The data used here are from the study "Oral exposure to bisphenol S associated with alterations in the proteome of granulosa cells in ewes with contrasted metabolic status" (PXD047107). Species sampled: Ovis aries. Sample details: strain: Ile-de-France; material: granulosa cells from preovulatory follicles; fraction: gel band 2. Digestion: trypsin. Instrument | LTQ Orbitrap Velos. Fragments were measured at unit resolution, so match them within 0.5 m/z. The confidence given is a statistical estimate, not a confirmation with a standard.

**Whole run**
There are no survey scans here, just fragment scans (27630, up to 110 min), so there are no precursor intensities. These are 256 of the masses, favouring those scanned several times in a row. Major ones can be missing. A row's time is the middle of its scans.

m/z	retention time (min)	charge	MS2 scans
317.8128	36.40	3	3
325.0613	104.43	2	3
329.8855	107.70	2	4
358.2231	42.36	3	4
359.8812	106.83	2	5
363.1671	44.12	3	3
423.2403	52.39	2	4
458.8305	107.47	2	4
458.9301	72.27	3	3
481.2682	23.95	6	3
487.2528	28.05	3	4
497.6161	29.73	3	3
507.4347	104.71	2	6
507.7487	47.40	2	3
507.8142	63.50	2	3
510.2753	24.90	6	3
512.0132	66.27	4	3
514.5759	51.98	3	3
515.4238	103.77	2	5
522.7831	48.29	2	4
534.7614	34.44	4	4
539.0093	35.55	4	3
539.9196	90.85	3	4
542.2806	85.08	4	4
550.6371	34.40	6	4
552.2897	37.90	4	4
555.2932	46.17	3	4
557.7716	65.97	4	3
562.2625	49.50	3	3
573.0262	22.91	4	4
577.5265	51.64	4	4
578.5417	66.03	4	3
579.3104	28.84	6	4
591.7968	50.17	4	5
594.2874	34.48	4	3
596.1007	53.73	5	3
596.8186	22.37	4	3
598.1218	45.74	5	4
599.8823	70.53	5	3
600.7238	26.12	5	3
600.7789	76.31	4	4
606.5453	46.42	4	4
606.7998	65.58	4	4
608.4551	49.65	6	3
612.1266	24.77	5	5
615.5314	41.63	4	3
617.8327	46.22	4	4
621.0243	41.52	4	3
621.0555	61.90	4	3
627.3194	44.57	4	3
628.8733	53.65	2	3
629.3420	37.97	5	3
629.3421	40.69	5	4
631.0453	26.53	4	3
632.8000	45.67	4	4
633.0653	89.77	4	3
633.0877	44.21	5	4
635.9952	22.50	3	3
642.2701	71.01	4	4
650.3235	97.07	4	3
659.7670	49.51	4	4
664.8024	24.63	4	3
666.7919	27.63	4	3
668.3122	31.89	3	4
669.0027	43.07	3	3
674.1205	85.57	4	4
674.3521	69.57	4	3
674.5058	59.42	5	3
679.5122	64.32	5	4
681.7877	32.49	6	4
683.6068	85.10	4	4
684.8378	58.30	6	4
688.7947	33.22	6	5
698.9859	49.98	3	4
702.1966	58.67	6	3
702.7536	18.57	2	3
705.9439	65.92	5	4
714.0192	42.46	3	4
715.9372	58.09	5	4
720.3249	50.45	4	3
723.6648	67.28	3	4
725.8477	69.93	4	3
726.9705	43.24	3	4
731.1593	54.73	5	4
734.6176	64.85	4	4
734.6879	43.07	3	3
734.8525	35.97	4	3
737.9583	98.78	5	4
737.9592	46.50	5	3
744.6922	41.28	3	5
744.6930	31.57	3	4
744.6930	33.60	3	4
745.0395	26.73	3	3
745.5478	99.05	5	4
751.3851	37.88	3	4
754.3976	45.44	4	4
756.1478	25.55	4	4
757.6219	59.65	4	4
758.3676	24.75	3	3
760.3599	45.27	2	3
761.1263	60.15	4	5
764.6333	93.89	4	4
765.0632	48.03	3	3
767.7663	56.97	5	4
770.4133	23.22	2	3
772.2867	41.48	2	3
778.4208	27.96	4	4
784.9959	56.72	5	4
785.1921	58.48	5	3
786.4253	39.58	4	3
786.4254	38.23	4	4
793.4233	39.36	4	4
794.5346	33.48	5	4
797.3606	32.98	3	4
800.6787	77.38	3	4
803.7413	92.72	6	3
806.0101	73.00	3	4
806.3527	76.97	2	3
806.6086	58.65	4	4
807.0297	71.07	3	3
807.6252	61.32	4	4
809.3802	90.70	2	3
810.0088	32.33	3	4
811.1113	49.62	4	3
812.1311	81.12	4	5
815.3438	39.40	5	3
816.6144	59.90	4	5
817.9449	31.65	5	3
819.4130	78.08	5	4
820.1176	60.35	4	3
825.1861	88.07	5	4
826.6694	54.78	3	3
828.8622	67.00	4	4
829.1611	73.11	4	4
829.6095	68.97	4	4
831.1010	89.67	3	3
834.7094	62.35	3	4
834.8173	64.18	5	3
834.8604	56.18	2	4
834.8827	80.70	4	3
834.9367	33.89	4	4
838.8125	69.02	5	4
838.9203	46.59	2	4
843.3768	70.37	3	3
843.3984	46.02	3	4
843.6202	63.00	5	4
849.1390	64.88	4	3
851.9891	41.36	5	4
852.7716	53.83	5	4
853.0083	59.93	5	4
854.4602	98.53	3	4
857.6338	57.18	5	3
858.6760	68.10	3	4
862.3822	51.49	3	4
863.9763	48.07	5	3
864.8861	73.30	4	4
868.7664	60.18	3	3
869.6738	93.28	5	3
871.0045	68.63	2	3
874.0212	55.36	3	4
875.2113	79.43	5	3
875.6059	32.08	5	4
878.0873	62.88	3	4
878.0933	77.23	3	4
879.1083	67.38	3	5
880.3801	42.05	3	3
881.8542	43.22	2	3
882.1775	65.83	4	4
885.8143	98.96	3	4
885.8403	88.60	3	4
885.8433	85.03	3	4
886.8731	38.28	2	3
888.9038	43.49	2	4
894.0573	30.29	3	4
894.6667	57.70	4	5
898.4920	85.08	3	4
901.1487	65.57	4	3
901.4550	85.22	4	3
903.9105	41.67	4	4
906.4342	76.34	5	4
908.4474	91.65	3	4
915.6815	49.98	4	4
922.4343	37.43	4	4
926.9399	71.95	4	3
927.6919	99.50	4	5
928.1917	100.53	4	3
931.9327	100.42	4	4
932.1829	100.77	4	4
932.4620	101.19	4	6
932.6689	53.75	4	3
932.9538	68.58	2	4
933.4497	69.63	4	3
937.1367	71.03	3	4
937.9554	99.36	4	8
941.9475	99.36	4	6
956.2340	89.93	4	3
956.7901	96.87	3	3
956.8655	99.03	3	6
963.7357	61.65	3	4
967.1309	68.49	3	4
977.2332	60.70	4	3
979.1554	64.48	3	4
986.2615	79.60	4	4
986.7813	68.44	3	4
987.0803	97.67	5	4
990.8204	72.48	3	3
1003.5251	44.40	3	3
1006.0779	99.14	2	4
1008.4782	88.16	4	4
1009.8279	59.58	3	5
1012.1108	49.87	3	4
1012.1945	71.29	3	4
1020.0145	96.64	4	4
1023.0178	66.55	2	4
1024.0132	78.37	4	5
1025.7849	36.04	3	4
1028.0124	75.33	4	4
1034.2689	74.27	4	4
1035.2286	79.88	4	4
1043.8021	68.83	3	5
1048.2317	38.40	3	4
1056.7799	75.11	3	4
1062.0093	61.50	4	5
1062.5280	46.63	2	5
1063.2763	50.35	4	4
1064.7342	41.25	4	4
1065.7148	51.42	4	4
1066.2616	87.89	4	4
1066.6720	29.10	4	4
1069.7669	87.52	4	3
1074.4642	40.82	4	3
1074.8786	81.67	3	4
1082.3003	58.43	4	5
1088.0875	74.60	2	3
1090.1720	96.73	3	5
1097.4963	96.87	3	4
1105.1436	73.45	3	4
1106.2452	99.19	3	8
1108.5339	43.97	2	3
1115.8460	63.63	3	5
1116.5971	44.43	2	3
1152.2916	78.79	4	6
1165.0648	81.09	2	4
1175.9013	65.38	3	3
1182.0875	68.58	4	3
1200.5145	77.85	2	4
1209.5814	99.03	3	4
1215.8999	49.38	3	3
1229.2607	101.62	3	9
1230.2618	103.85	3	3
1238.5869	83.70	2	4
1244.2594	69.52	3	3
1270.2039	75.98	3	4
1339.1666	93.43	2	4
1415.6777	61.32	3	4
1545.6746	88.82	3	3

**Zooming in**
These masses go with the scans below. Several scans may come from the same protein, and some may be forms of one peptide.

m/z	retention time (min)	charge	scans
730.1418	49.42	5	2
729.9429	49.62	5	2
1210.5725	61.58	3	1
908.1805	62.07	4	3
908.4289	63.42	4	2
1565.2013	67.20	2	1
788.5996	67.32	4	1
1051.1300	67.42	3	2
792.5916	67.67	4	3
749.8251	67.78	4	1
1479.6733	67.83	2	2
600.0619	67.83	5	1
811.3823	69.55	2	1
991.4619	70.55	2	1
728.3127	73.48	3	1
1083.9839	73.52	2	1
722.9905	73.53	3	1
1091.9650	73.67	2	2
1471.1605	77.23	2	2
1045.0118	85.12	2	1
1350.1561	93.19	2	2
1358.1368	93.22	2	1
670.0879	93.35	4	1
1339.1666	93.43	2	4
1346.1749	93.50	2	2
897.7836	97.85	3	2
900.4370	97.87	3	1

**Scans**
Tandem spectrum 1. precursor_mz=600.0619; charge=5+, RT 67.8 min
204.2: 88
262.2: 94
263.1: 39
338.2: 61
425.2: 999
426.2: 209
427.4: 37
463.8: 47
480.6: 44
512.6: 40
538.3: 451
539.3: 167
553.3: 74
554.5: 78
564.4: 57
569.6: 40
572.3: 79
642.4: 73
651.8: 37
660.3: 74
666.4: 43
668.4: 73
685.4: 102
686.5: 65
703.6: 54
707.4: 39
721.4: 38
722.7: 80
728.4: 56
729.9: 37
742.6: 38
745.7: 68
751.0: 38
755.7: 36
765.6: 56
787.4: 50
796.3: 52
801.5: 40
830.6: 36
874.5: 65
Putative peptide: QPESEDKYGTTTSQLDADGSYFLYSR and a potassium ion in place of a proton (+37.956 Da), position not fixed by the fragments
Confidence in the match: tentative, 40%
Lower-ranked matches: another sequence or form (tentative, 60%)
Peak identities: 204.2 (y3-H2O^2), 262.2 (y2), 338.2 (b3-NH3), 425.2 (y3), 426.2 (y3+i), 538.3 (y4), 539.3 (y4+i), 553.3 (b5-H2O), 685.4 (y5), 722.7 (y12^2)

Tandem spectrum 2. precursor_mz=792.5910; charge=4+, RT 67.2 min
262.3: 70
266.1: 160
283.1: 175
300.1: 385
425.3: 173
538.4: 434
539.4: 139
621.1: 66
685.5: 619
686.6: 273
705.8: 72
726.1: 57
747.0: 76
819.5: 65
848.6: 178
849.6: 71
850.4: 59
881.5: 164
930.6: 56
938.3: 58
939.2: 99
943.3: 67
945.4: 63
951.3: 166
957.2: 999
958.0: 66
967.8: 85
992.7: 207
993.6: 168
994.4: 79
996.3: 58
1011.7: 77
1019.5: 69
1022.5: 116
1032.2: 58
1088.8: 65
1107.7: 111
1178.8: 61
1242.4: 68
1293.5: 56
Putative peptide: NGQPESEDKYGTTTSQLDADGSYFLYSR + a calcium ion in place of two protons (+37.947 Da) (site open)
Confidence in the match: tentative, 40%
Lower-ranked matches: another sequence or form (tentative, 60%)
Peak identities: 262.3 (y2), 300.1 (b3), 425.3 (y3), 538.4 (y4), 539.4 (y4+i), 685.5 (y5), 686.6 (y5+i), 848.6 (y6), 849.6 (y6+i), 881.5 (b16^2), 938.3 (b17^2), 957.2 (y25^3), 992.7 (y8), 1088.8 (b20^2), 1107.7 (y9), 1178.8 (y10)

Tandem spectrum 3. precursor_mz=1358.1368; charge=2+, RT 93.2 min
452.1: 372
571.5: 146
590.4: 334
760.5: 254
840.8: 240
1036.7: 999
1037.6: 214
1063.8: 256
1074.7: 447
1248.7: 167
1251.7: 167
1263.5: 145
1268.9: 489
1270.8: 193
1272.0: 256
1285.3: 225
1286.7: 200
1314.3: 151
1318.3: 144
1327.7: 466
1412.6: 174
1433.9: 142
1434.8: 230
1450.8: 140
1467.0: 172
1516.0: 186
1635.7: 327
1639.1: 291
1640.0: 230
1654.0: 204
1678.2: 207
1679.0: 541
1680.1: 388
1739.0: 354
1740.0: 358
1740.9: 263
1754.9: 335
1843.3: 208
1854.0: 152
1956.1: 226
Putative peptide: STLSVTC[Carbamidomethyl]LVTGFYPDYIAVEWQK plus a calcium ion in place of two protons (+37.947 Da), site not determined
Confidence in the match: tentative, 40%
Lower-ranked matches: another sequence or form (tentative, 60%)
Peak identities: 571.5 (b6-H2O), 590.4 (y4), 760.5 (y6), 1036.7 (y8), 1037.6 (y8+i), 1248.7 (b12-H2O), 1286.7 (y10), 1654.0 (y13), 1754.9 (y14), 1854.0 (y15), 1956.1 (b17)

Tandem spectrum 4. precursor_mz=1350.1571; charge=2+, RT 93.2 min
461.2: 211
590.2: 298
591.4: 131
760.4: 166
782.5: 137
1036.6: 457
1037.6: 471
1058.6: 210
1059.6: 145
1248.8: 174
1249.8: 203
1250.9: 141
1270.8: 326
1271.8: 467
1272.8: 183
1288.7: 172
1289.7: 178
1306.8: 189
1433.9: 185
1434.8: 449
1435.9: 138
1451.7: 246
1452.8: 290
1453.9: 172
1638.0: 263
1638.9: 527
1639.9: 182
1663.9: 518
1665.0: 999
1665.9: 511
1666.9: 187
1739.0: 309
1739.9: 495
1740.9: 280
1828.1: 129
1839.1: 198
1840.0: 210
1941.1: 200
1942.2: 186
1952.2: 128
Putative peptide: no peptide assigned

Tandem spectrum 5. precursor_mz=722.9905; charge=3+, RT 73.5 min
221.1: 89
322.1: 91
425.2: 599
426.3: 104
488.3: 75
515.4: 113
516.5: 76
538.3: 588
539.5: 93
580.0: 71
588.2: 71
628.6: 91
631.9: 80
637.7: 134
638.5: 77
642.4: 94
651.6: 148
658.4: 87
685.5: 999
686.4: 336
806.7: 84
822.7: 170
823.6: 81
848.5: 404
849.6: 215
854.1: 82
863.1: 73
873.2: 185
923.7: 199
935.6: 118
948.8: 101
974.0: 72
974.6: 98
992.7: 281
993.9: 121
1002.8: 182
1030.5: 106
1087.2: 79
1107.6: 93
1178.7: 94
Putative peptide: YGTTTSQLDADGSYFLYSR with a sodium ion in place of a proton (+21.982 Da) (unlocalised)
Confidence in the match: good, 90%
Peak identities: 221.1 (b2), 322.1 (b3), 425.2 (y3), 426.3 (y3+i), 538.3 (y4), 539.5 (y4+i), 588.2 (b11^2), 651.6 (b13-H2O^2), 658.4 (y11^2), 685.5 (y5), 686.4 (y5+i), 822.7 (y14^2), 848.5 (y6), 849.6 (y6+i), 863.1 (b16-H2O^2), 873.2 (y15^2), 923.7 (y16^2), 935.6 (y7), 974.0 (y17^2), 992.7 (y8), 993.9 (y8+i), 1002.8 (y18^2), 1107.6 (y9), 1178.7 (y10)

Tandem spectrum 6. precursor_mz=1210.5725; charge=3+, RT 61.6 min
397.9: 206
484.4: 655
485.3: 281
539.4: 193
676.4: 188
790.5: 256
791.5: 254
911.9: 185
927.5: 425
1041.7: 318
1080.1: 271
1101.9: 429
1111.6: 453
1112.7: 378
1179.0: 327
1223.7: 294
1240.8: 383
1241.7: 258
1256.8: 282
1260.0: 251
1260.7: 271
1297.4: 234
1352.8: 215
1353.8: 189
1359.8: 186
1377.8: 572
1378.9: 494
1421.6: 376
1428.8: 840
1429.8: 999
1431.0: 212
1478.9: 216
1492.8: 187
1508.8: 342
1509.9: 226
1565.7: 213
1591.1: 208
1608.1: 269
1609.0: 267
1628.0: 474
Putative peptide: LRVDKNSWQEGDTYAC[Carbamidomethyl]VVMHEALHNHYTQK
Confidence in the match: good, 90%
Peak identities: 484.4 (b4), 485.3 (b4+i), 539.4 (y4), 676.4 (y5), 790.5 (y6), 927.5 (y7), 1101.9 (y18^2), 1111.6 (y9), 1112.7 (y9+i), 1223.7 (y10-NH3), 1240.8 (y10), 1241.7 (y10+i), 1256.8 (b10), 1260.0 (b21^2), 1359.8 (y11-H2O), 1377.8 (y11), 1378.9 (y11+i), 1428.8 (b12), 1508.8 (y12), 1628.0 (b27^2)

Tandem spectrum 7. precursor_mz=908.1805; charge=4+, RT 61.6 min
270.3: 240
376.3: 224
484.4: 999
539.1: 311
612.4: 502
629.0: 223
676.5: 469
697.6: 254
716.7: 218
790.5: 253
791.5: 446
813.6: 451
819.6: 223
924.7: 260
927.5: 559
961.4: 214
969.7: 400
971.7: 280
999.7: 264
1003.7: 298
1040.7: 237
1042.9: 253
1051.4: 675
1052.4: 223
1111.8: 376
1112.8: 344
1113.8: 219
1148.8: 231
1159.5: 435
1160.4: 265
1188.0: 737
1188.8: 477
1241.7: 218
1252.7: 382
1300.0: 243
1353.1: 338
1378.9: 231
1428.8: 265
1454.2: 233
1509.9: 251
The same neutral mass as scan 6, at another charge and at about the same time. Shared peaks include scan 6's b4, b12, y5, y6, y7 and y9.
Putative peptide: LRVDKNSWQEGDTYAC[Carbamidomethyl]VVMHEALHNHYTQK
Confidence in the match: firm, 99%
Peak identities: 270.3 (b2), 376.3 (y3), 484.4 (b4), 612.4 (b5), 629.0 (b10^2), 676.5 (y5), 790.5 (y6), 813.6 (b7), 927.5 (y7), 969.7 (y16^2), 971.7 (a8), 999.7 (b8), 1040.7 (y8), 1051.4 (y17^2), 1111.8 (y9), 1159.5 (y19^2), 1188.0 (y20^2), 1428.8 (b12), 1509.9 (y25^2)

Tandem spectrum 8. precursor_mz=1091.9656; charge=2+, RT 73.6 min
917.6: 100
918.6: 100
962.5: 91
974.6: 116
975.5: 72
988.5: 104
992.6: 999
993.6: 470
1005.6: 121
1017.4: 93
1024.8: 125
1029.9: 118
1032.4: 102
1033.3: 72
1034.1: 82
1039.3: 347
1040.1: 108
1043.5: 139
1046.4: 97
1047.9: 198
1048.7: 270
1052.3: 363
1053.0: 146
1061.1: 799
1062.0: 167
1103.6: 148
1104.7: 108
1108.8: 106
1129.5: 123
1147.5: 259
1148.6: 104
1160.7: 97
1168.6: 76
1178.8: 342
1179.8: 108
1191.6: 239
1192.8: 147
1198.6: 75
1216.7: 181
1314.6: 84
Putative peptide: no reliable match

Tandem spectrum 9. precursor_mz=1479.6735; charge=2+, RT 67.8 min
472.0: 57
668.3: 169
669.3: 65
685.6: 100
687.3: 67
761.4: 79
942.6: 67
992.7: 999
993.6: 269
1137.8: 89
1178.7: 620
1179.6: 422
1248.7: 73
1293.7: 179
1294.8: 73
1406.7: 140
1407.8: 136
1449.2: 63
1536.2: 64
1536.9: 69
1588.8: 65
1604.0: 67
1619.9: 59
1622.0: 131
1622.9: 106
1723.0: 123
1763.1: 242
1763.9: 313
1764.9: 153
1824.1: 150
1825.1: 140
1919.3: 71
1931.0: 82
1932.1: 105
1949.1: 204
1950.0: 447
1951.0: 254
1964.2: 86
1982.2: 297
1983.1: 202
Compared with scan 5, this peptide measures about 791.38 Da heavier. Recurring here: that scan's y5, y8 and y10.
Putative peptide: QPESEDKYGTTTSQLDADGSYFLYSR
Confidence in the match: good, 90%
Peak identities: 668.3 (b6-H2O), 685.6 (y5), 992.7 (y8), 993.6 (y8+i), 1178.7 (y10), 1179.6 (y10+i), 1293.7 (y11), 1294.8 (y11+i), 1406.7 (y12 or b13-H2O), 1604.0 (y14-H2O), 1622.0 (y14), 1622.9 (y14+i), 1723.0 (y15), 1763.1 (b16-H2O), 1763.9 (b16-NH3), 1764.9 (b16-NH3+i), 1824.1 (y16), 1825.1 (y16+i), 1949.1 (b18-H2O), 1950.0 (b18-NH3), 1951.0 (b18-NH3+i), 1964.2 (y18-H2O), 1982.2 (y18), 1983.1 (y18+i)

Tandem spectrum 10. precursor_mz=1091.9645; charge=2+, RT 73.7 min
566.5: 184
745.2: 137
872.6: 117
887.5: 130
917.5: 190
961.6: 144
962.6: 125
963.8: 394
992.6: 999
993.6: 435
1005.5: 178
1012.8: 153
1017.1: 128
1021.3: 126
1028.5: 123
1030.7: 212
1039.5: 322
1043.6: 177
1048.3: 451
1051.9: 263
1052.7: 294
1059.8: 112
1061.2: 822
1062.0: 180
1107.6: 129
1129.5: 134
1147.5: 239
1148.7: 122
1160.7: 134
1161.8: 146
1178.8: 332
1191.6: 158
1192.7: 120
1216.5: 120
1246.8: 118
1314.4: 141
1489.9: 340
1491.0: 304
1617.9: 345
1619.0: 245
Putative peptide: YGTTTSQLDADGSYFLYSR + a calcium ion in place of two protons (+37.947 Da) (site open)
Confidence in the match: tentative, 40%
Lower-ranked matches: another sequence or form (tentative, 60%)
Peak identities: 917.5 (y7-H2O), 992.6 (y8), 993.6 (y8+i), 1005.5 (b9), 1107.6 (y9), 1160.7 (y10-H2O), 1178.8 (y10), 1191.6 (b11), 1192.7 (b11+i)

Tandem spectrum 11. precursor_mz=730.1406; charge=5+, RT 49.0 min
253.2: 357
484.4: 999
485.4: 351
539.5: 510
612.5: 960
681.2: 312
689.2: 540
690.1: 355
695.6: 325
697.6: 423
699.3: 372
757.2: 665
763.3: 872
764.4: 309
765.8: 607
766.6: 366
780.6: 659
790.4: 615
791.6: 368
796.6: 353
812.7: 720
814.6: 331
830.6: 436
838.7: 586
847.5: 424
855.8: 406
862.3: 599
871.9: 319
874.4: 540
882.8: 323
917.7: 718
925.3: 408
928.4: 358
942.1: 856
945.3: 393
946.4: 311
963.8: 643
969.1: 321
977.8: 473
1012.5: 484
Relative to scan 6, the neutral mass is about 16.97 Da heavier. Shared peaks include that scan's b4, y4 and y6.
Putative peptide: LRVDKN[Deamidated]SWQEGDTYAC[Carbamidomethyl]VVM[Oxidation]HEALHNHYTQK
Confidence in the match: fair, 65%
Lower-ranked matches: LRVDKNSWQ[Deamidated]EGDTYAC[Carbamidomethyl]VVM[Oxidation]HEALHNHYTQK (speculative, 10%); another sequence or form (speculative, 25%)
The fragments leave the site open.
Peak identities (best match): 484.4 (b4), 485.4 (b4+i), 539.5 (y4), 612.5 (b5), 790.4 (y6), 791.6 (y6+i), 814.6 (b7), 847.5 (b14^2), 942.1 (y15^2), 945.3 (y23^3), 977.8 (y16^2), 1012.5 (b17^2)

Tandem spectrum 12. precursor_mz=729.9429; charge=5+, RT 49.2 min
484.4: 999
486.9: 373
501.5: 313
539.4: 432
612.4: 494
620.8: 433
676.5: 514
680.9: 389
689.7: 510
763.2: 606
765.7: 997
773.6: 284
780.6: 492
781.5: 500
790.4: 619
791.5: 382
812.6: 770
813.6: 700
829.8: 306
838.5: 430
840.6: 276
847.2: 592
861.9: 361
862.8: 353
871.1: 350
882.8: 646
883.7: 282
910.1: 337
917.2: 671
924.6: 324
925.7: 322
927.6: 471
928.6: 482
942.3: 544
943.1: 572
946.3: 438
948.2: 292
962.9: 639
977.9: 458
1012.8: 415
Compared with scan 6, this peptide measures about 15.98 Da heavier. The peaks in common include that scan's b4, y4, y5, y6 and y7.
Putative peptide: LRVDKNSWQEGDTYAC[Carbamidomethyl]VVM[Oxidation]HEALHNHYTQK
Confidence in the match: firm, 98%
Peak identities: 484.4 (b4), 539.4 (y4), 612.4 (b5), 676.5 (y5), 790.4 (y6), 791.5 (y6+i), 840.6 (y21^3), 847.2 (b14^2), 882.8 (b15^2), 927.6 (y7), 942.3 (y15^2), 977.9 (y16^2)

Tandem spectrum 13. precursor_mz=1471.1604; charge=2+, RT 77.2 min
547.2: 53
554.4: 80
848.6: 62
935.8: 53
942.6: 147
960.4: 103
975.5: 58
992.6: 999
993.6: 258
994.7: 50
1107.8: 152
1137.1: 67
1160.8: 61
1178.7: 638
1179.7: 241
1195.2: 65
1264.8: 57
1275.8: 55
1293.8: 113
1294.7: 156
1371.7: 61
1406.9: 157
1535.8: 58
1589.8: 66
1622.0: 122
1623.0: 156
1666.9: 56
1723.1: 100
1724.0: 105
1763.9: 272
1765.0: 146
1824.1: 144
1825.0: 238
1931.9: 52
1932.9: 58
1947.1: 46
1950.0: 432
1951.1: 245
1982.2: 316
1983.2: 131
Compared with scan 9, the neutral mass is about 17.03 Da lighter. Shared peaks include scan 9's y8, y10, y11, y14, y15, y16 and y18.
Putative peptide: [Gln->pyro-Glu]-QPESEDKYGTTTSQLDADGSYFLYSR
Confidence in the match: firm, 99%
Peak identities: 554.4 (b5), 848.6 (y6), 935.8 (y7), 942.6 (b8-H2O), 992.6 (y8), 993.6 (y8+i), 1107.8 (y9), 1137.1 (y20^2), 1160.8 (y10-H2O), 1178.7 (y10), 1179.7 (y10+i), 1275.8 (y11-H2O), 1293.8 (y11), 1406.9 (y12), 1535.8 (b14), 1622.0 (y14), 1723.1 (y15), 1724.0 (y15+i), 1763.9 (b16), 1765.0 (b16+i), 1824.1 (y16), 1931.9 (b18-H2O), 1950.0 (b18), 1951.1 (b18+i), 1982.2 (y18), 1983.2 (y18+i)

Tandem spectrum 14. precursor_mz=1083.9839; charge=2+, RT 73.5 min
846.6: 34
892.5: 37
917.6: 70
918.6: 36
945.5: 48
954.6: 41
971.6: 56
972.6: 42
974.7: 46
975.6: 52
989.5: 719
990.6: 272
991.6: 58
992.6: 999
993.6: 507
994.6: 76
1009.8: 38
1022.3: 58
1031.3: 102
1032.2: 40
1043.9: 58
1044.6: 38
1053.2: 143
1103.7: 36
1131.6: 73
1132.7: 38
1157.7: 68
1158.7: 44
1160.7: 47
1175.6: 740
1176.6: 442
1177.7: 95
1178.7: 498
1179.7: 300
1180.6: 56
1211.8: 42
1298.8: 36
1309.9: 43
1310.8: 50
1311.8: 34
Putative peptide: no reliable match

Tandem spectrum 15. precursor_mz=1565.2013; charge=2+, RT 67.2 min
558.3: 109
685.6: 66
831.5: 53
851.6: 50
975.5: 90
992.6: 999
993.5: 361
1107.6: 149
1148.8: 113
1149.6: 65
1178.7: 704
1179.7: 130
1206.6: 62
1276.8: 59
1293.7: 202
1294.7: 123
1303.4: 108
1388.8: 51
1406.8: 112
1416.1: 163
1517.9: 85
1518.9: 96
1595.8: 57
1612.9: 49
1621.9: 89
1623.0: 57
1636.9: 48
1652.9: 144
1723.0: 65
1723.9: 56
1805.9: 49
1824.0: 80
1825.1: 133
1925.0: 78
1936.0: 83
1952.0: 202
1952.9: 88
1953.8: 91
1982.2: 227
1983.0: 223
Against scan 9, this peptide measures about 171.06 Da heavier. The peaks in common include that scan's y5, y8, y10, y11, y14, y15, y16 and y18.
Putative peptide: NGQPESEDKYGTTTSQLDADGSYFLYSR
Confidence in the match: good, 90%
Peak identities: 685.6 (y5), 831.5 (y6-NH3), 975.5 (y8-NH3), 992.6 (y8), 993.5 (y8+i), 1107.6 (y9), 1178.7 (y10), 1179.7 (y10+i), 1276.8 (y11-NH3), 1293.7 (y11), 1294.7 (y11+i), 1388.8 (y12-H2O), 1406.8 (y12), 1416.1 (y25^2), 1517.9 (y13-NH3), 1518.9 (y13-NH3+i), 1595.8 (b15), 1621.9 (y14), 1623.0 (y14+i), 1723.0 (y15), 1723.9 (b16), 1805.9 (y16-H2O), 1824.0 (y16), 1925.0 (y17), 1952.0 (b18), 1952.9 (b18+i), 1982.2 (y18), 1983.0 (y18+i)

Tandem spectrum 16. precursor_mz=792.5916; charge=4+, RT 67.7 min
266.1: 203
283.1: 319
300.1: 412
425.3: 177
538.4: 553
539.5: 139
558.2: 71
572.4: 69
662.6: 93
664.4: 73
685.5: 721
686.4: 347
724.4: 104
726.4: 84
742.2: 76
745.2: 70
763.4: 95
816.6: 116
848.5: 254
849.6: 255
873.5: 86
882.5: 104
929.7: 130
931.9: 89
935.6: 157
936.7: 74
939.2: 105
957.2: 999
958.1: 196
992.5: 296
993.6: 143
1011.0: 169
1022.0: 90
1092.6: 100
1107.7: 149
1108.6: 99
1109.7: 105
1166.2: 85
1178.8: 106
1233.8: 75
Putative peptide: NGQPESEDKYGTTTSQLDADGSYFLYSR with a potassium ion in place of a proton (+37.956 Da); the site is not settled
Confidence in the match: tentative, 40%
Lower-ranked matches: another sequence or form (tentative, 60%)
Peak identities: 283.1 (b3-NH3), 300.1 (b3), 425.3 (y3), 538.4 (y4), 539.5 (y4+i), 685.5 (y5), 686.4 (y5+i), 724.4 (b7-H2O), 742.2 (b7), 848.5 (y6), 931.9 (y16^2), 935.6 (y7), 936.7 (y7+i), 957.2 (y25^3), 992.5 (y8), 993.6 (y8+i), 1022.0 (b19-H2O^2), 1107.7 (y9), 1108.6 (y9+i), 1178.8 (y10)

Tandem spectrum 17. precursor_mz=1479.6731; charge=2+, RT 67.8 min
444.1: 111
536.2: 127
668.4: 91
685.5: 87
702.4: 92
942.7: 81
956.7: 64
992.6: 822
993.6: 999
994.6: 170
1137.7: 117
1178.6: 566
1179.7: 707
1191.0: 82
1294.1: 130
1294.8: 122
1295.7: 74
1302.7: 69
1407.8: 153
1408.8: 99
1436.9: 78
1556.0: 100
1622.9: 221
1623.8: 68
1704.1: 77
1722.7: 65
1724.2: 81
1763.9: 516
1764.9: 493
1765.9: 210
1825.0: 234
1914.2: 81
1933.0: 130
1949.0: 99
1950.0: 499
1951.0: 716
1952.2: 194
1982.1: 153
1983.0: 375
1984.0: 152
The same precursor as scan 9 and at about the same time. The peaks in common include scan 9's y5, y8, y10, y15 and y18.
Putative peptide: QPESEDKYGTTTSQLDADGSYFLYSR
Confidence in the match: tentative, 60%
Lower-ranked matches: another sequence or form (tentative, 40%)
Peak identities: 668.4 (b6-H2O or y5-NH3), 685.5 (y5), 992.6 (y8), 1178.6 (y10), 1302.7 (y23^2), 1722.7 (y15), 1763.9 (b16-NH3), 1764.9 (b16-NH3+i), 1949.0 (b18-H2O), 1950.0 (b18-NH3), 1951.0 (b18-NH3+i), 1982.1 (y18)

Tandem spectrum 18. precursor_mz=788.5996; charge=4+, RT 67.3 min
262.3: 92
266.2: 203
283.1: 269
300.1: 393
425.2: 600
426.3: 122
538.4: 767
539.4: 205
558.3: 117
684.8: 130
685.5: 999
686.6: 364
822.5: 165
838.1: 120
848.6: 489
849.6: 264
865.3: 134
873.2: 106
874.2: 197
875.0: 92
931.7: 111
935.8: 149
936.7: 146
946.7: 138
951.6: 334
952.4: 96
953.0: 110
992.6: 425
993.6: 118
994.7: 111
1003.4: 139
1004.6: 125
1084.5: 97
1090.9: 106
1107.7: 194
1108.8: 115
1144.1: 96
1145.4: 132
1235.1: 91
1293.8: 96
Putative peptide: NGQPESEDKYGTTTSQLDADGSYFLYSR, carrying a sodium ion in place of a proton (+21.982 Da) at an undetermined site
Confidence in the match: tentative, 40%
Lower-ranked matches: another sequence or form (tentative, 60%)
Peak identities: 262.3 (y2), 283.1 (b3-NH3), 300.1 (b3), 425.2 (y3), 426.3 (y3+i), 538.4 (y4), 539.4 (y4+i), 685.5 (y5), 686.6 (y5+i), 822.5 (y14^2), 848.6 (y6), 849.6 (y6+i), 873.2 (y15^2), 951.6 (y25^3), 992.6 (y8), 993.6 (y8+i), 1084.5 (y19^2), 1107.7 (y9), 1108.8 (y9+i)

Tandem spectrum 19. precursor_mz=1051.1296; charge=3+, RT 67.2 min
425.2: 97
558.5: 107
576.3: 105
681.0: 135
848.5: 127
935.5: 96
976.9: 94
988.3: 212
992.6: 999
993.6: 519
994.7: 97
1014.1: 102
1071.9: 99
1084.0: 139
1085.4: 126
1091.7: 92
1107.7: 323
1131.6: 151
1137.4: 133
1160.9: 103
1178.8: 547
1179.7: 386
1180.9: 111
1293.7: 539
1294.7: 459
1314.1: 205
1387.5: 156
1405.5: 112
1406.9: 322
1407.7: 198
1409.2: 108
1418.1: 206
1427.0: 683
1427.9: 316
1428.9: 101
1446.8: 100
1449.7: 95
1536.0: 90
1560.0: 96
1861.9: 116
Putative peptide: NGQPESEDKYGTTTSQLDADGSYFLYSR with a sodium ion in place of a proton (+21.982 Da); the site is not settled
Confidence in the match: tentative, 40%
Lower-ranked matches: another sequence or form (tentative, 60%)
Peak identities: 848.5 (y6), 935.5 (y7), 992.6 (y8), 993.6 (y8+i), 1014.1 (b19-H2O^2), 1107.7 (y9), 1137.4 (y20^2), 1178.8 (y10), 1179.7 (y10+i), 1293.7 (y11), 1294.7 (y11+i), 1314.1 (y23^2), 1406.9 (y12), 1407.7 (y12+i), 1427.0 (y25^2)

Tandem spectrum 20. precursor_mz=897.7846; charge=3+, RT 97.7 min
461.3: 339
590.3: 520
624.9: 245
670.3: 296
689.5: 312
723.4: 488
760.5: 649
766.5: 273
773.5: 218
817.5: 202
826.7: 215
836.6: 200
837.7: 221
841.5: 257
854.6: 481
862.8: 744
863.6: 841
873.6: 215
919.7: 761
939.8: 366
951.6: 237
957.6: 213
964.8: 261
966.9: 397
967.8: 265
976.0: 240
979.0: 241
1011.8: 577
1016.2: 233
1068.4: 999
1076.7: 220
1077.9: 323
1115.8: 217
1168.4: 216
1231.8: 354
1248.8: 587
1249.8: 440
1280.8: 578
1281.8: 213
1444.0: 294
Putative peptide: STLSVTC[Propionamide]LVTGFYPDYIAVEWQK
Confidence in the match: speculative, 30%
Lower-ranked matches: another sequence or form (fair, 70%)
Peak identities: 461.3 (y3), 590.3 (y4), 624.9 (y10^2), 689.5 (y5), 760.5 (y6), 873.6 (y7), 957.6 (b9-H2O or b17-H2O^2), 966.9 (b17^2), 1076.7 (b10), 1115.8 (b11-H2O), 1248.8 (y10), 1249.8 (y10+i), 1280.8 (b12), 1281.8 (b12+i), 1444.0 (b13)

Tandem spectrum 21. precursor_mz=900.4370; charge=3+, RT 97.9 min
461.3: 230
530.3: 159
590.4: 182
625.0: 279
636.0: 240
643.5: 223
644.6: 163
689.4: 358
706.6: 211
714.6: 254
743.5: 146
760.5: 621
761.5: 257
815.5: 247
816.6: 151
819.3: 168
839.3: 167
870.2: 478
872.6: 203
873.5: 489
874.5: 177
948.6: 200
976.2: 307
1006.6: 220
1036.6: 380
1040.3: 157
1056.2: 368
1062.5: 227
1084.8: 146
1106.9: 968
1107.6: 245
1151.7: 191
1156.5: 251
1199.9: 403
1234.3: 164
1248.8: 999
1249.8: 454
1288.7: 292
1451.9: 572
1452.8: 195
Putative peptide: no reliable match

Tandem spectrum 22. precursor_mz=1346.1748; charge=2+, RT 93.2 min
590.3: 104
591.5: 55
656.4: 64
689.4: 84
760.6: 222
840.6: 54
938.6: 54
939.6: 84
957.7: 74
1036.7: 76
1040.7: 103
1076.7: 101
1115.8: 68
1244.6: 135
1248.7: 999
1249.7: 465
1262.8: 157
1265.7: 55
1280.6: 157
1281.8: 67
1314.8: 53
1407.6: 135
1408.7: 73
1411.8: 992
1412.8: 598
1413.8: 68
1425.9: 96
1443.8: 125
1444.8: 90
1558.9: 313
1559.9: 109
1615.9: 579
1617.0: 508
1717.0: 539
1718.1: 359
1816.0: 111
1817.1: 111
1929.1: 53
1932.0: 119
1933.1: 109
Putative peptide: STLSVTC[Propionamide]LVTGFYPDYIAVEWQK
Confidence in the match: fair, 65%
Lower-ranked matches: another sequence or form (speculative, 35%)
Peak identities: 590.3 (y4), 689.4 (y5), 760.6 (y6), 957.7 (b9-H2O), 1036.7 (y8), 1076.7 (b10), 1115.8 (b11-H2O), 1248.7 (y10), 1249.7 (y10+i), 1262.8 (b12-H2O), 1280.6 (b12), 1281.8 (b12+i), 1411.8 (y11), 1412.8 (y11+i), 1425.9 (b13-H2O), 1443.8 (b13), 1444.8 (b13+i), 1558.9 (y12), 1559.9 (y12+i), 1615.9 (y13), 1617.0 (y13+i), 1717.0 (y14), 1718.1 (y14+i), 1816.0 (y15), 1817.1 (y15+i), 1929.1 (y16), 1932.0 (b17), 1933.1 (b17+i)

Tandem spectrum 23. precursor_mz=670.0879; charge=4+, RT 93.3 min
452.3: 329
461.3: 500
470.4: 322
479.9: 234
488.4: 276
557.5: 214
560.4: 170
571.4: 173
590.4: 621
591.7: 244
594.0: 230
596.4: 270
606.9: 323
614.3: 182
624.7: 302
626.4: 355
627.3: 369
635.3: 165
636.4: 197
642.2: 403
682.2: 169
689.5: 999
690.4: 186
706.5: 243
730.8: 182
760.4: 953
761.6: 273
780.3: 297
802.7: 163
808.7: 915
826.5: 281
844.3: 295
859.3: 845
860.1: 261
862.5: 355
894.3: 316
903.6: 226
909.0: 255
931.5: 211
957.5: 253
Putative peptide: STLSVTC[Carbamidomethyl]LVTGFYPDYIAVEWQK
Confidence in the match: firm, 99%
Peak identities: 461.3 (y3), 470.4 (b5-H2O), 488.4 (b5), 560.4 (b11^2), 571.4 (b6-H2O), 590.4 (y4), 689.5 (y5), 690.4 (y5+i), 706.5 (y11^2 or b13-H2O^2), 760.4 (y6), 761.6 (y6+i), 808.7 (y13^2), 859.3 (y14^2), 862.5 (b8)

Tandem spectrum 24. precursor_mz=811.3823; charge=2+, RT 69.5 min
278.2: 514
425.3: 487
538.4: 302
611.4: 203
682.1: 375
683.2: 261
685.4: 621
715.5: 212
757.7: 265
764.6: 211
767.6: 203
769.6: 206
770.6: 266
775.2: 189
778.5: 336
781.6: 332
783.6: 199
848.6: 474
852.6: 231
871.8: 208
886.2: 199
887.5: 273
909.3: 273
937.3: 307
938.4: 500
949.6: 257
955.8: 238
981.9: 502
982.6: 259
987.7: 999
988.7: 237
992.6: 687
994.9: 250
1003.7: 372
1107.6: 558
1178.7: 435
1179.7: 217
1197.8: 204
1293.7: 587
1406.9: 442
Against scan 9, this peptide measures about 1336.58 Da lighter. The peaks in common include scan 9's y5, y8, y10 and y11.
Putative peptide: SQLDADGSYFLYSR
Confidence in the match: firm, 99%
Peak identities: 425.3 (y3), 538.4 (y4), 685.4 (y5), 848.6 (y6), 937.3 (b9), 992.6 (y8), 1107.6 (y9), 1178.7 (y10), 1197.8 (b11), 1293.7 (y11), 1406.9 (y12)

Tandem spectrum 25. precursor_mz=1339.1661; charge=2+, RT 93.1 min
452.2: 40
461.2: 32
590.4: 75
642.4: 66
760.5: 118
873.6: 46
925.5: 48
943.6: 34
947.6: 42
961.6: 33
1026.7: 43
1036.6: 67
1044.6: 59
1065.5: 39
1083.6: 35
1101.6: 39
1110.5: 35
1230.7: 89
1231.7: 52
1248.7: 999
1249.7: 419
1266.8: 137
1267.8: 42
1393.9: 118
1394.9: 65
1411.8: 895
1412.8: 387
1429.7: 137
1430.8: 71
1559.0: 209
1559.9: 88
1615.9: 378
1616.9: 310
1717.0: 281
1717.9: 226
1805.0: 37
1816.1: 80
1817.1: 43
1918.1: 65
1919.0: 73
Same neutral mass as scan 23, in a different charge state and at about the same time. Recurring here: that scan's y3, y4 and y6.
Putative peptide: STLSVTC[Carbamidomethyl]LVTGFYPDYIAVEWQK
Confidence in the match: firm, 99%
Peak identities: 461.2 (y3), 590.4 (y4), 760.5 (y6), 873.6 (y7), 943.6 (b9-H2O), 961.6 (b9), 1036.6 (y8), 1044.6 (b10-H2O), 1101.6 (b11-H2O), 1230.7 (y10-H2O), 1248.7 (y10), 1249.7 (y10+i), 1266.8 (b12), 1267.8 (b12+i), 1393.9 (y11-H2O), 1411.8 (y11), 1412.8 (y11+i), 1429.7 (b13), 1430.8 (b13+i), 1559.0 (y12), 1559.9 (y12+i), 1615.9 (y13), 1616.9 (y13+i), 1717.0 (y14), 1717.9 (y14+i), 1805.0 (b16), 1816.1 (y15), 1817.1 (y15+i), 1918.1 (b17), 1919.0 (b17+i)

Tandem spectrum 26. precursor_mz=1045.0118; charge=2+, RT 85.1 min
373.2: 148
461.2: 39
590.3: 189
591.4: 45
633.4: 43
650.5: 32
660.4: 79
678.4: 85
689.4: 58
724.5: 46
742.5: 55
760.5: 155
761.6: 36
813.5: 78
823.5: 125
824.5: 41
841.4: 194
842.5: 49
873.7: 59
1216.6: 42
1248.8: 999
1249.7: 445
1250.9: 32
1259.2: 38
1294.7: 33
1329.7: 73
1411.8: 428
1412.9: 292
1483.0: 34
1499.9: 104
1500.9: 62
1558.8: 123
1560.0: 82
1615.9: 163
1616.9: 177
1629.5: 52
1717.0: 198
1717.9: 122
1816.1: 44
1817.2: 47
Relative to scan 25, this peptide measures about 588.31 Da lighter. Recurring here: that scan's y6, y7, y10, y11, y12, y13, y14 and y15. Shifted by that mass: that scan's b9 to 373.2 (b3 here), b12 to 678.4 (b6 here), b13 to 841.4 (b7 here), b16 to 1216.6 (b10 here), b17 to 1329.7 (b11 here).
Putative peptide: C[Carbamidomethyl]LVTGFYPDYIAVEWQK
Confidence in the match: firm, 99%
Peak identities: 373.2 (b3), 461.2 (y3), 590.3 (y4), 591.4 (y4+i), 650.5 (a6), 660.4 (b6-H2O), 678.4 (b6), 689.4 (y5), 742.5 (y6-H2O), 760.5 (y6), 761.6 (y6+i), 813.5 (a7), 823.5 (b7-H2O), 824.5 (b7-H2O+i), 841.4 (b7), 842.5 (b7+i), 873.7 (y7), 1216.6 (b10), 1248.8 (y10), 1249.7 (y10+i), 1329.7 (b11), 1411.8 (y11), 1412.9 (y11+i), 1499.9 (b13), 1500.9 (b13+i), 1558.8 (y12), 1615.9 (y13), 1616.9 (y13+i), 1717.0 (y14), 1717.9 (y14+i), 1816.1 (y15), 1817.2 (y15+i)

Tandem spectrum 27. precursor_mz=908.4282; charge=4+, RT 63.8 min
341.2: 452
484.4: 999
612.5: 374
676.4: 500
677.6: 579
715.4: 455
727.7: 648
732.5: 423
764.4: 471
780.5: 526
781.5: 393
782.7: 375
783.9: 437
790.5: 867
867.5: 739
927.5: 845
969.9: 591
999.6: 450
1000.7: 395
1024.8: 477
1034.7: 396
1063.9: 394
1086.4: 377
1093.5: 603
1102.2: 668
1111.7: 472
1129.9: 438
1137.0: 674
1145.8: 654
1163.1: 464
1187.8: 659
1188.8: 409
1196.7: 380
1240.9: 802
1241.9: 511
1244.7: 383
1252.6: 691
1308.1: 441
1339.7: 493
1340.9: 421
Putative peptide: LRVDKN[Deamidated]SWQEGDTYAC[Carbamidomethyl]VVMHEALHNHYTQK
Confidence in the match: speculative, 20%
Lower-ranked matches: LRVDKNSWQEGDTYAC[Carbamidomethyl]VVMHEALHN[Deamidated]HYTQK (speculative, 15%); LRVDKNSWQ[Deamidated]EGDTYAC[Carbamidomethyl]VVMHEALHNHYTQK (speculative, 10%); another sequence or form (tentative, 55%)
The fragments leave the site open.
Peak identities (best match): 484.4 (b4), 612.5 (b5), 676.4 (y5), 715.4 (b12^2), 790.5 (y6), 927.5 (y7), 969.9 (y16^2), 1111.7 (y9), 1187.8 (y20^2), 1252.6 (y21^2)

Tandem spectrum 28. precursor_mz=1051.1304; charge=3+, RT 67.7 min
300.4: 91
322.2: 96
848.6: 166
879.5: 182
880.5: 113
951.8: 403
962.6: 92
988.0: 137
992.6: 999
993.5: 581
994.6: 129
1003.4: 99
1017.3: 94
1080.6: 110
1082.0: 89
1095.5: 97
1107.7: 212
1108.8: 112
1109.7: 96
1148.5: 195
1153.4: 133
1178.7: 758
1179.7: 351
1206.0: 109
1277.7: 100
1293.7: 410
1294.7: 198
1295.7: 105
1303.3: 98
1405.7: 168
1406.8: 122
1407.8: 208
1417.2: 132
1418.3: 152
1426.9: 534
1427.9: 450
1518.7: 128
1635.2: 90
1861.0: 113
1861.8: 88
Putative peptide: NGQPESEDKYGTTTSQLDADGSYFLYSR and a sodium ion in place of a proton (+21.982 Da), position not fixed by the fragments
Confidence in the match: tentative, 40%
Lower-ranked matches: another sequence or form (tentative, 60%)
Peak identities: 848.6 (y6), 879.5 (b8), 880.5 (b8+i), 951.8 (y25^3), 992.6 (y8), 993.5 (y8+i), 1080.6 (b20^2), 1107.7 (y9), 1108.8 (y9+i), 1178.7 (y10), 1179.7 (y10+i), 1206.0 (y21^2), 1293.7 (y11), 1294.7 (y11+i), 1406.8 (y12), 1426.9 (y25^2)

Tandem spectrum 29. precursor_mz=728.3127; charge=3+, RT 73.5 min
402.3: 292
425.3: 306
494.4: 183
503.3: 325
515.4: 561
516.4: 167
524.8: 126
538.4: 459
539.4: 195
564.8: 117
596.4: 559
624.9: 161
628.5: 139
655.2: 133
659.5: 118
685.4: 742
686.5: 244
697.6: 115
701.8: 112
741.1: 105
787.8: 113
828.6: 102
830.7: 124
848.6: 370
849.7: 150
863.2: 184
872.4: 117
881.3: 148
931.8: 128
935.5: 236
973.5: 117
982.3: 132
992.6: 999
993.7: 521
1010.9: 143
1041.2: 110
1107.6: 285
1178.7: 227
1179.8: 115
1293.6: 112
Against scan 5, this peptide measures about 15.97 Da heavier. The peaks in common include scan 5's y3, y4, y5, y6, y7, y8, y9 and y10. Shifted by that mass, divided by the ion's charge: scan 5's b11^2 to 596.4, y14^2 to 830.7, y15^2 to 881.3, y16^2 to 931.8, y17^2 to 982.3.
Putative peptide: YGTTTSQLDADGSYFLYSR, carrying a calcium ion in place of two protons (+37.947 Da) at an undetermined site
Confidence in the match: good, 90%
Peak identities: 425.3 (y3), 494.4 (b9-H2O^2), 503.3 (b9^2), 538.4 (y4), 539.4 (y4+i), 596.4 (b11^2), 624.9 (b12^2), 659.5 (b13-H2O^2), 685.4 (y5), 686.5 (y5+i), 741.1 (b14-H2O^2), 830.7 (y14^2), 848.6 (y6), 849.7 (y6+i), 881.3 (y15^2), 931.8 (y16^2), 935.5 (y7), 982.3 (y17^2), 992.6 (y8), 993.7 (y8+i), 1010.9 (y18^2), 1107.6 (y9), 1178.7 (y10), 1179.8 (y10+i)

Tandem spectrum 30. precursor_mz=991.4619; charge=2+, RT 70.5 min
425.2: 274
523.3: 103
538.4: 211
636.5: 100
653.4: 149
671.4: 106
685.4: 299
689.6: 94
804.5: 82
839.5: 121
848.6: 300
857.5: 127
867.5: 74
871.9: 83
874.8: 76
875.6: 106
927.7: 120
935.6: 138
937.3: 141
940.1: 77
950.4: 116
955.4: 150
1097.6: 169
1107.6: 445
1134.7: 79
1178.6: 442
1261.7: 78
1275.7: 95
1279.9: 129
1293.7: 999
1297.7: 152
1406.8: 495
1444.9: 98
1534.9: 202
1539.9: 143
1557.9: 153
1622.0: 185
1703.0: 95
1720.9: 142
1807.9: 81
Against scan 24, this peptide measures about 360.16 Da heavier. The peaks in common include that scan's y3, y4, y5, y6, y9, y10, y11 and y12. Shifted by that mass: that scan's b9 to 1297.7 (b13 here), b11 to 1557.9 (b15 here).
Putative peptide: GTTTSQLDADGSYFLYSR
Confidence in the match: firm, 99%
Peak identities: 425.2 (y3), 538.4 (y4), 671.4 (b7-H2O), 685.4 (y5), 689.6 (b7), 804.5 (b8), 848.6 (y6), 857.5 (b9-H2O), 875.6 (b9), 935.6 (y7), 1107.6 (y9), 1134.7 (b12), 1178.6 (y10), 1275.7 (y11-H2O), 1293.7 (y11), 1297.7 (b13), 1406.8 (y12), 1444.9 (b14), 1534.9 (y13), 1539.9 (b15-H2O), 1557.9 (b15), 1622.0 (y14), 1703.0 (b16-H2O), 1720.9 (b16), 1807.9 (b17)

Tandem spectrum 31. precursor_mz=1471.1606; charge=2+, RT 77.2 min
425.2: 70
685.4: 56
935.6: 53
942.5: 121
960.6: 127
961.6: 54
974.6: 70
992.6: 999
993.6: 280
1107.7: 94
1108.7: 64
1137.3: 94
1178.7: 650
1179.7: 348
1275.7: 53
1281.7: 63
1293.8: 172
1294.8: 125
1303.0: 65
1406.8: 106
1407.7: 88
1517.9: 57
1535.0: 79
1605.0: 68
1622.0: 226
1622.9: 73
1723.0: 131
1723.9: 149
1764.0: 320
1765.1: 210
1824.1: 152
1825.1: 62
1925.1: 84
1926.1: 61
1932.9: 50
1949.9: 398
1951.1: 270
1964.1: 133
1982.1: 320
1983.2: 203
Same precursor as scan 13 and at about the same time. Recurring here: scan 13's y9, y10, y12, y14, y15, y16, y18 and y20^2.
Putative peptide: [Gln->pyro-Glu]-QPESEDKYGTTTSQLDADGSYFLYSR
Confidence in the match: firm, 99%
Peak identities: 685.4 (y5), 935.6 (y7), 942.5 (b8-H2O), 960.6 (b8), 961.6 (b8+i), 974.6 (y8-H2O), 992.6 (y8), 993.6 (y8+i), 1107.7 (y9), 1108.7 (y9+i), 1137.3 (y20^2), 1178.7 (y10), 1179.7 (y10+i), 1275.7 (y11-H2O), 1293.8 (y11 or y23-H2O^2), 1303.0 (y23^2), 1406.8 (y12), 1535.0 (y13), 1605.0 (y14-NH3), 1622.0 (y14), 1622.9 (y14+i), 1723.0 (y15), 1723.9 (y15+i), 1764.0 (b16), 1765.1 (b16+i), 1824.1 (y16), 1825.1 (y16+i), 1925.1 (y17), 1926.1 (y17+i), 1932.9 (b18-NH3), 1949.9 (b18), 1951.1 (b18+i), 1964.1 (y18-H2O), 1982.1 (y18), 1983.2 (y18+i)

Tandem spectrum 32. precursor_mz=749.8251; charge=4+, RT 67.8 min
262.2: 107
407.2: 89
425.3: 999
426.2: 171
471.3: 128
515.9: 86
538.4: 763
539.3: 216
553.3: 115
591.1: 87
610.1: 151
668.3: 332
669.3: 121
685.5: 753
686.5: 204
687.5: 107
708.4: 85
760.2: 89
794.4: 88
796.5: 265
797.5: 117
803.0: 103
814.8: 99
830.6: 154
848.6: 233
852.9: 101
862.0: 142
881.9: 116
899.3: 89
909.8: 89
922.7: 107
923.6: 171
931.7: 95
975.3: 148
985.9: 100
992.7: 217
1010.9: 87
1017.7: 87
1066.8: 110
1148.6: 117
Putative peptide: QPESEDKYGTTTSQLDADGSYFLYSR with a calcium ion in place of two protons (+37.947 Da); the site is not settled
Confidence in the match: tentative, 40%
Lower-ranked matches: another sequence or form (tentative, 60%)
Peak identities: 262.2 (y2), 425.3 (y3), 426.2 (y3+i), 538.4 (y4), 539.3 (y4+i), 553.3 (b5-H2O), 668.3 (b6-H2O), 685.5 (y5), 796.5 (b7-H2O), 797.5 (b7-H2O+i), 830.6 (y14^2), 848.6 (y6), 931.7 (y16^2), 1010.9 (y18^2)

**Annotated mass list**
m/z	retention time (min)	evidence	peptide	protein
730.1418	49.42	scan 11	LRVDKN[Deamidated]SWQEGDTYAC[Carbamidomethyl]VVM[Oxidation]HEALHNHYTQK (uncertain)	Uncharacterized protein (A0AC11DIZ4), if the peptide is right
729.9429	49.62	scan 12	LRVDKNSWQEGDTYAC[Carbamidomethyl]VVM[Oxidation]HEALHNHYTQK	Uncharacterized protein (A0AC11DIZ4)
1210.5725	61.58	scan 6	LRVDKNSWQEGDTYAC[Carbamidomethyl]VVMHEALHNHYTQK	Uncharacterized protein (A0AC11DIZ4)
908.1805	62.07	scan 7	LRVDKNSWQEGDTYAC[Carbamidomethyl]VVMHEALHNHYTQK	Uncharacterized protein (A0AC11DIZ4)
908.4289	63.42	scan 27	LRVDKN[Deamidated]SWQEGDTYAC[Carbamidomethyl]VVMHEALHNHYTQK (only a guess)	Uncharacterized protein (A0AC11DIZ4), if the peptide is right
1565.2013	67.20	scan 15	NGQPESEDKYGTTTSQLDADGSYFLYSR	Uncharacterized protein (A0AC11DIZ4)
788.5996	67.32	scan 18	NGQPESEDKYGTTTSQLDADGSYFLYSR and a sodium ion in place of a proton (+21.982 Da), position not fixed by the fragments (only a guess)	Uncharacterized protein (A0AC11DIZ4), if the peptide is right
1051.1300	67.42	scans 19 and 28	NGQPESEDKYGTTTSQLDADGSYFLYSR plus a sodium ion in place of a proton (+21.982 Da), site not determined (only a guess)	Uncharacterized protein (A0AC11DIZ4), if the peptide is right
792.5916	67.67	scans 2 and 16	NGQPESEDKYGTTTSQLDADGSYFLYSR with a calcium ion in place of two protons (+37.947 Da); the site is not settled (only a guess)	Uncharacterized protein (A0AC11DIZ4), if the peptide is right
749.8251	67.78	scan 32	QPESEDKYGTTTSQLDADGSYFLYSR, carrying a calcium ion in place of two protons (+37.947 Da) at an undetermined site (only a guess)	Uncharacterized protein (A0AC11DIZ4), if the peptide is right
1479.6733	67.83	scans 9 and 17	QPESEDKYGTTTSQLDADGSYFLYSR	Uncharacterized protein (A0AC11DIZ4)
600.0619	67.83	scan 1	QPESEDKYGTTTSQLDADGSYFLYSR with a potassium ion in place of a proton (+37.956 Da) (unlocalised) (only a guess)	Uncharacterized protein (A0AC11DIZ4), if the peptide is right
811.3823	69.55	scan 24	SQLDADGSYFLYSR	Uncharacterized protein (A0AC11DIZ4)
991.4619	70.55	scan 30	GTTTSQLDADGSYFLYSR	Uncharacterized protein (A0AC11DIZ4)
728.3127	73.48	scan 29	YGTTTSQLDADGSYFLYSR with a calcium ion in place of two protons (+37.947 Da); the site is not settled	Uncharacterized protein (A0AC11DIZ4)
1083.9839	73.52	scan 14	unknown	-
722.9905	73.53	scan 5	YGTTTSQLDADGSYFLYSR + a sodium ion in place of a proton (+21.982 Da) (site open)	Uncharacterized protein (A0AC11DIZ4)
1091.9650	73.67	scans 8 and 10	YGTTTSQLDADGSYFLYSR with a calcium ion in place of two protons (+37.947 Da); the site is not settled (only a guess)	Uncharacterized protein (A0AC11DIZ4), if the peptide is right
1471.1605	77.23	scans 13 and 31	[Gln->pyro-Glu]-QPESEDKYGTTTSQLDADGSYFLYSR	Uncharacterized protein (A0AC11DIZ4)
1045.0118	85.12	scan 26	C[Carbamidomethyl]LVTGFYPDYIAVEWQK	Uncharacterized protein (A0AC11DIZ4)
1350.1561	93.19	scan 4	unknown	-
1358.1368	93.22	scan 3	STLSVTC[Carbamidomethyl]LVTGFYPDYIAVEWQK + a calcium ion in place of two protons (+37.947 Da) (site open) (only a guess)	Uncharacterized protein (A0AC11DIZ4), if the peptide is right
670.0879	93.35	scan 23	STLSVTC[Carbamidomethyl]LVTGFYPDYIAVEWQK	Uncharacterized protein (A0AC11DIZ4)
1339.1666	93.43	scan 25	STLSVTC[Carbamidomethyl]LVTGFYPDYIAVEWQK	Uncharacterized protein (A0AC11DIZ4)
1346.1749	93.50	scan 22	STLSVTC[Propionamide]LVTGFYPDYIAVEWQK (uncertain)	Uncharacterized protein (A0AC11DIZ4), if the peptide is right
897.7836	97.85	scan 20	STLSVTC[Propionamide]LVTGFYPDYIAVEWQK (only a guess)	Uncharacterized protein (A0AC11DIZ4), if the peptide is right
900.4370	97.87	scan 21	unknown	-

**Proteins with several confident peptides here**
- Scans 5, 6, 7, 9, 12, 13, 15, 23, 24, 25, 26, 29, 30 and 31: 8 peptides of Uncharacterized protein (A0AC11DIZ4). These scans cover residues 211-291 of its 624 residues. Scans 1, 2, 3, 10, 11, 16, 17, 18, 19, 20, 22, 27, 28 and 32 may belong here too.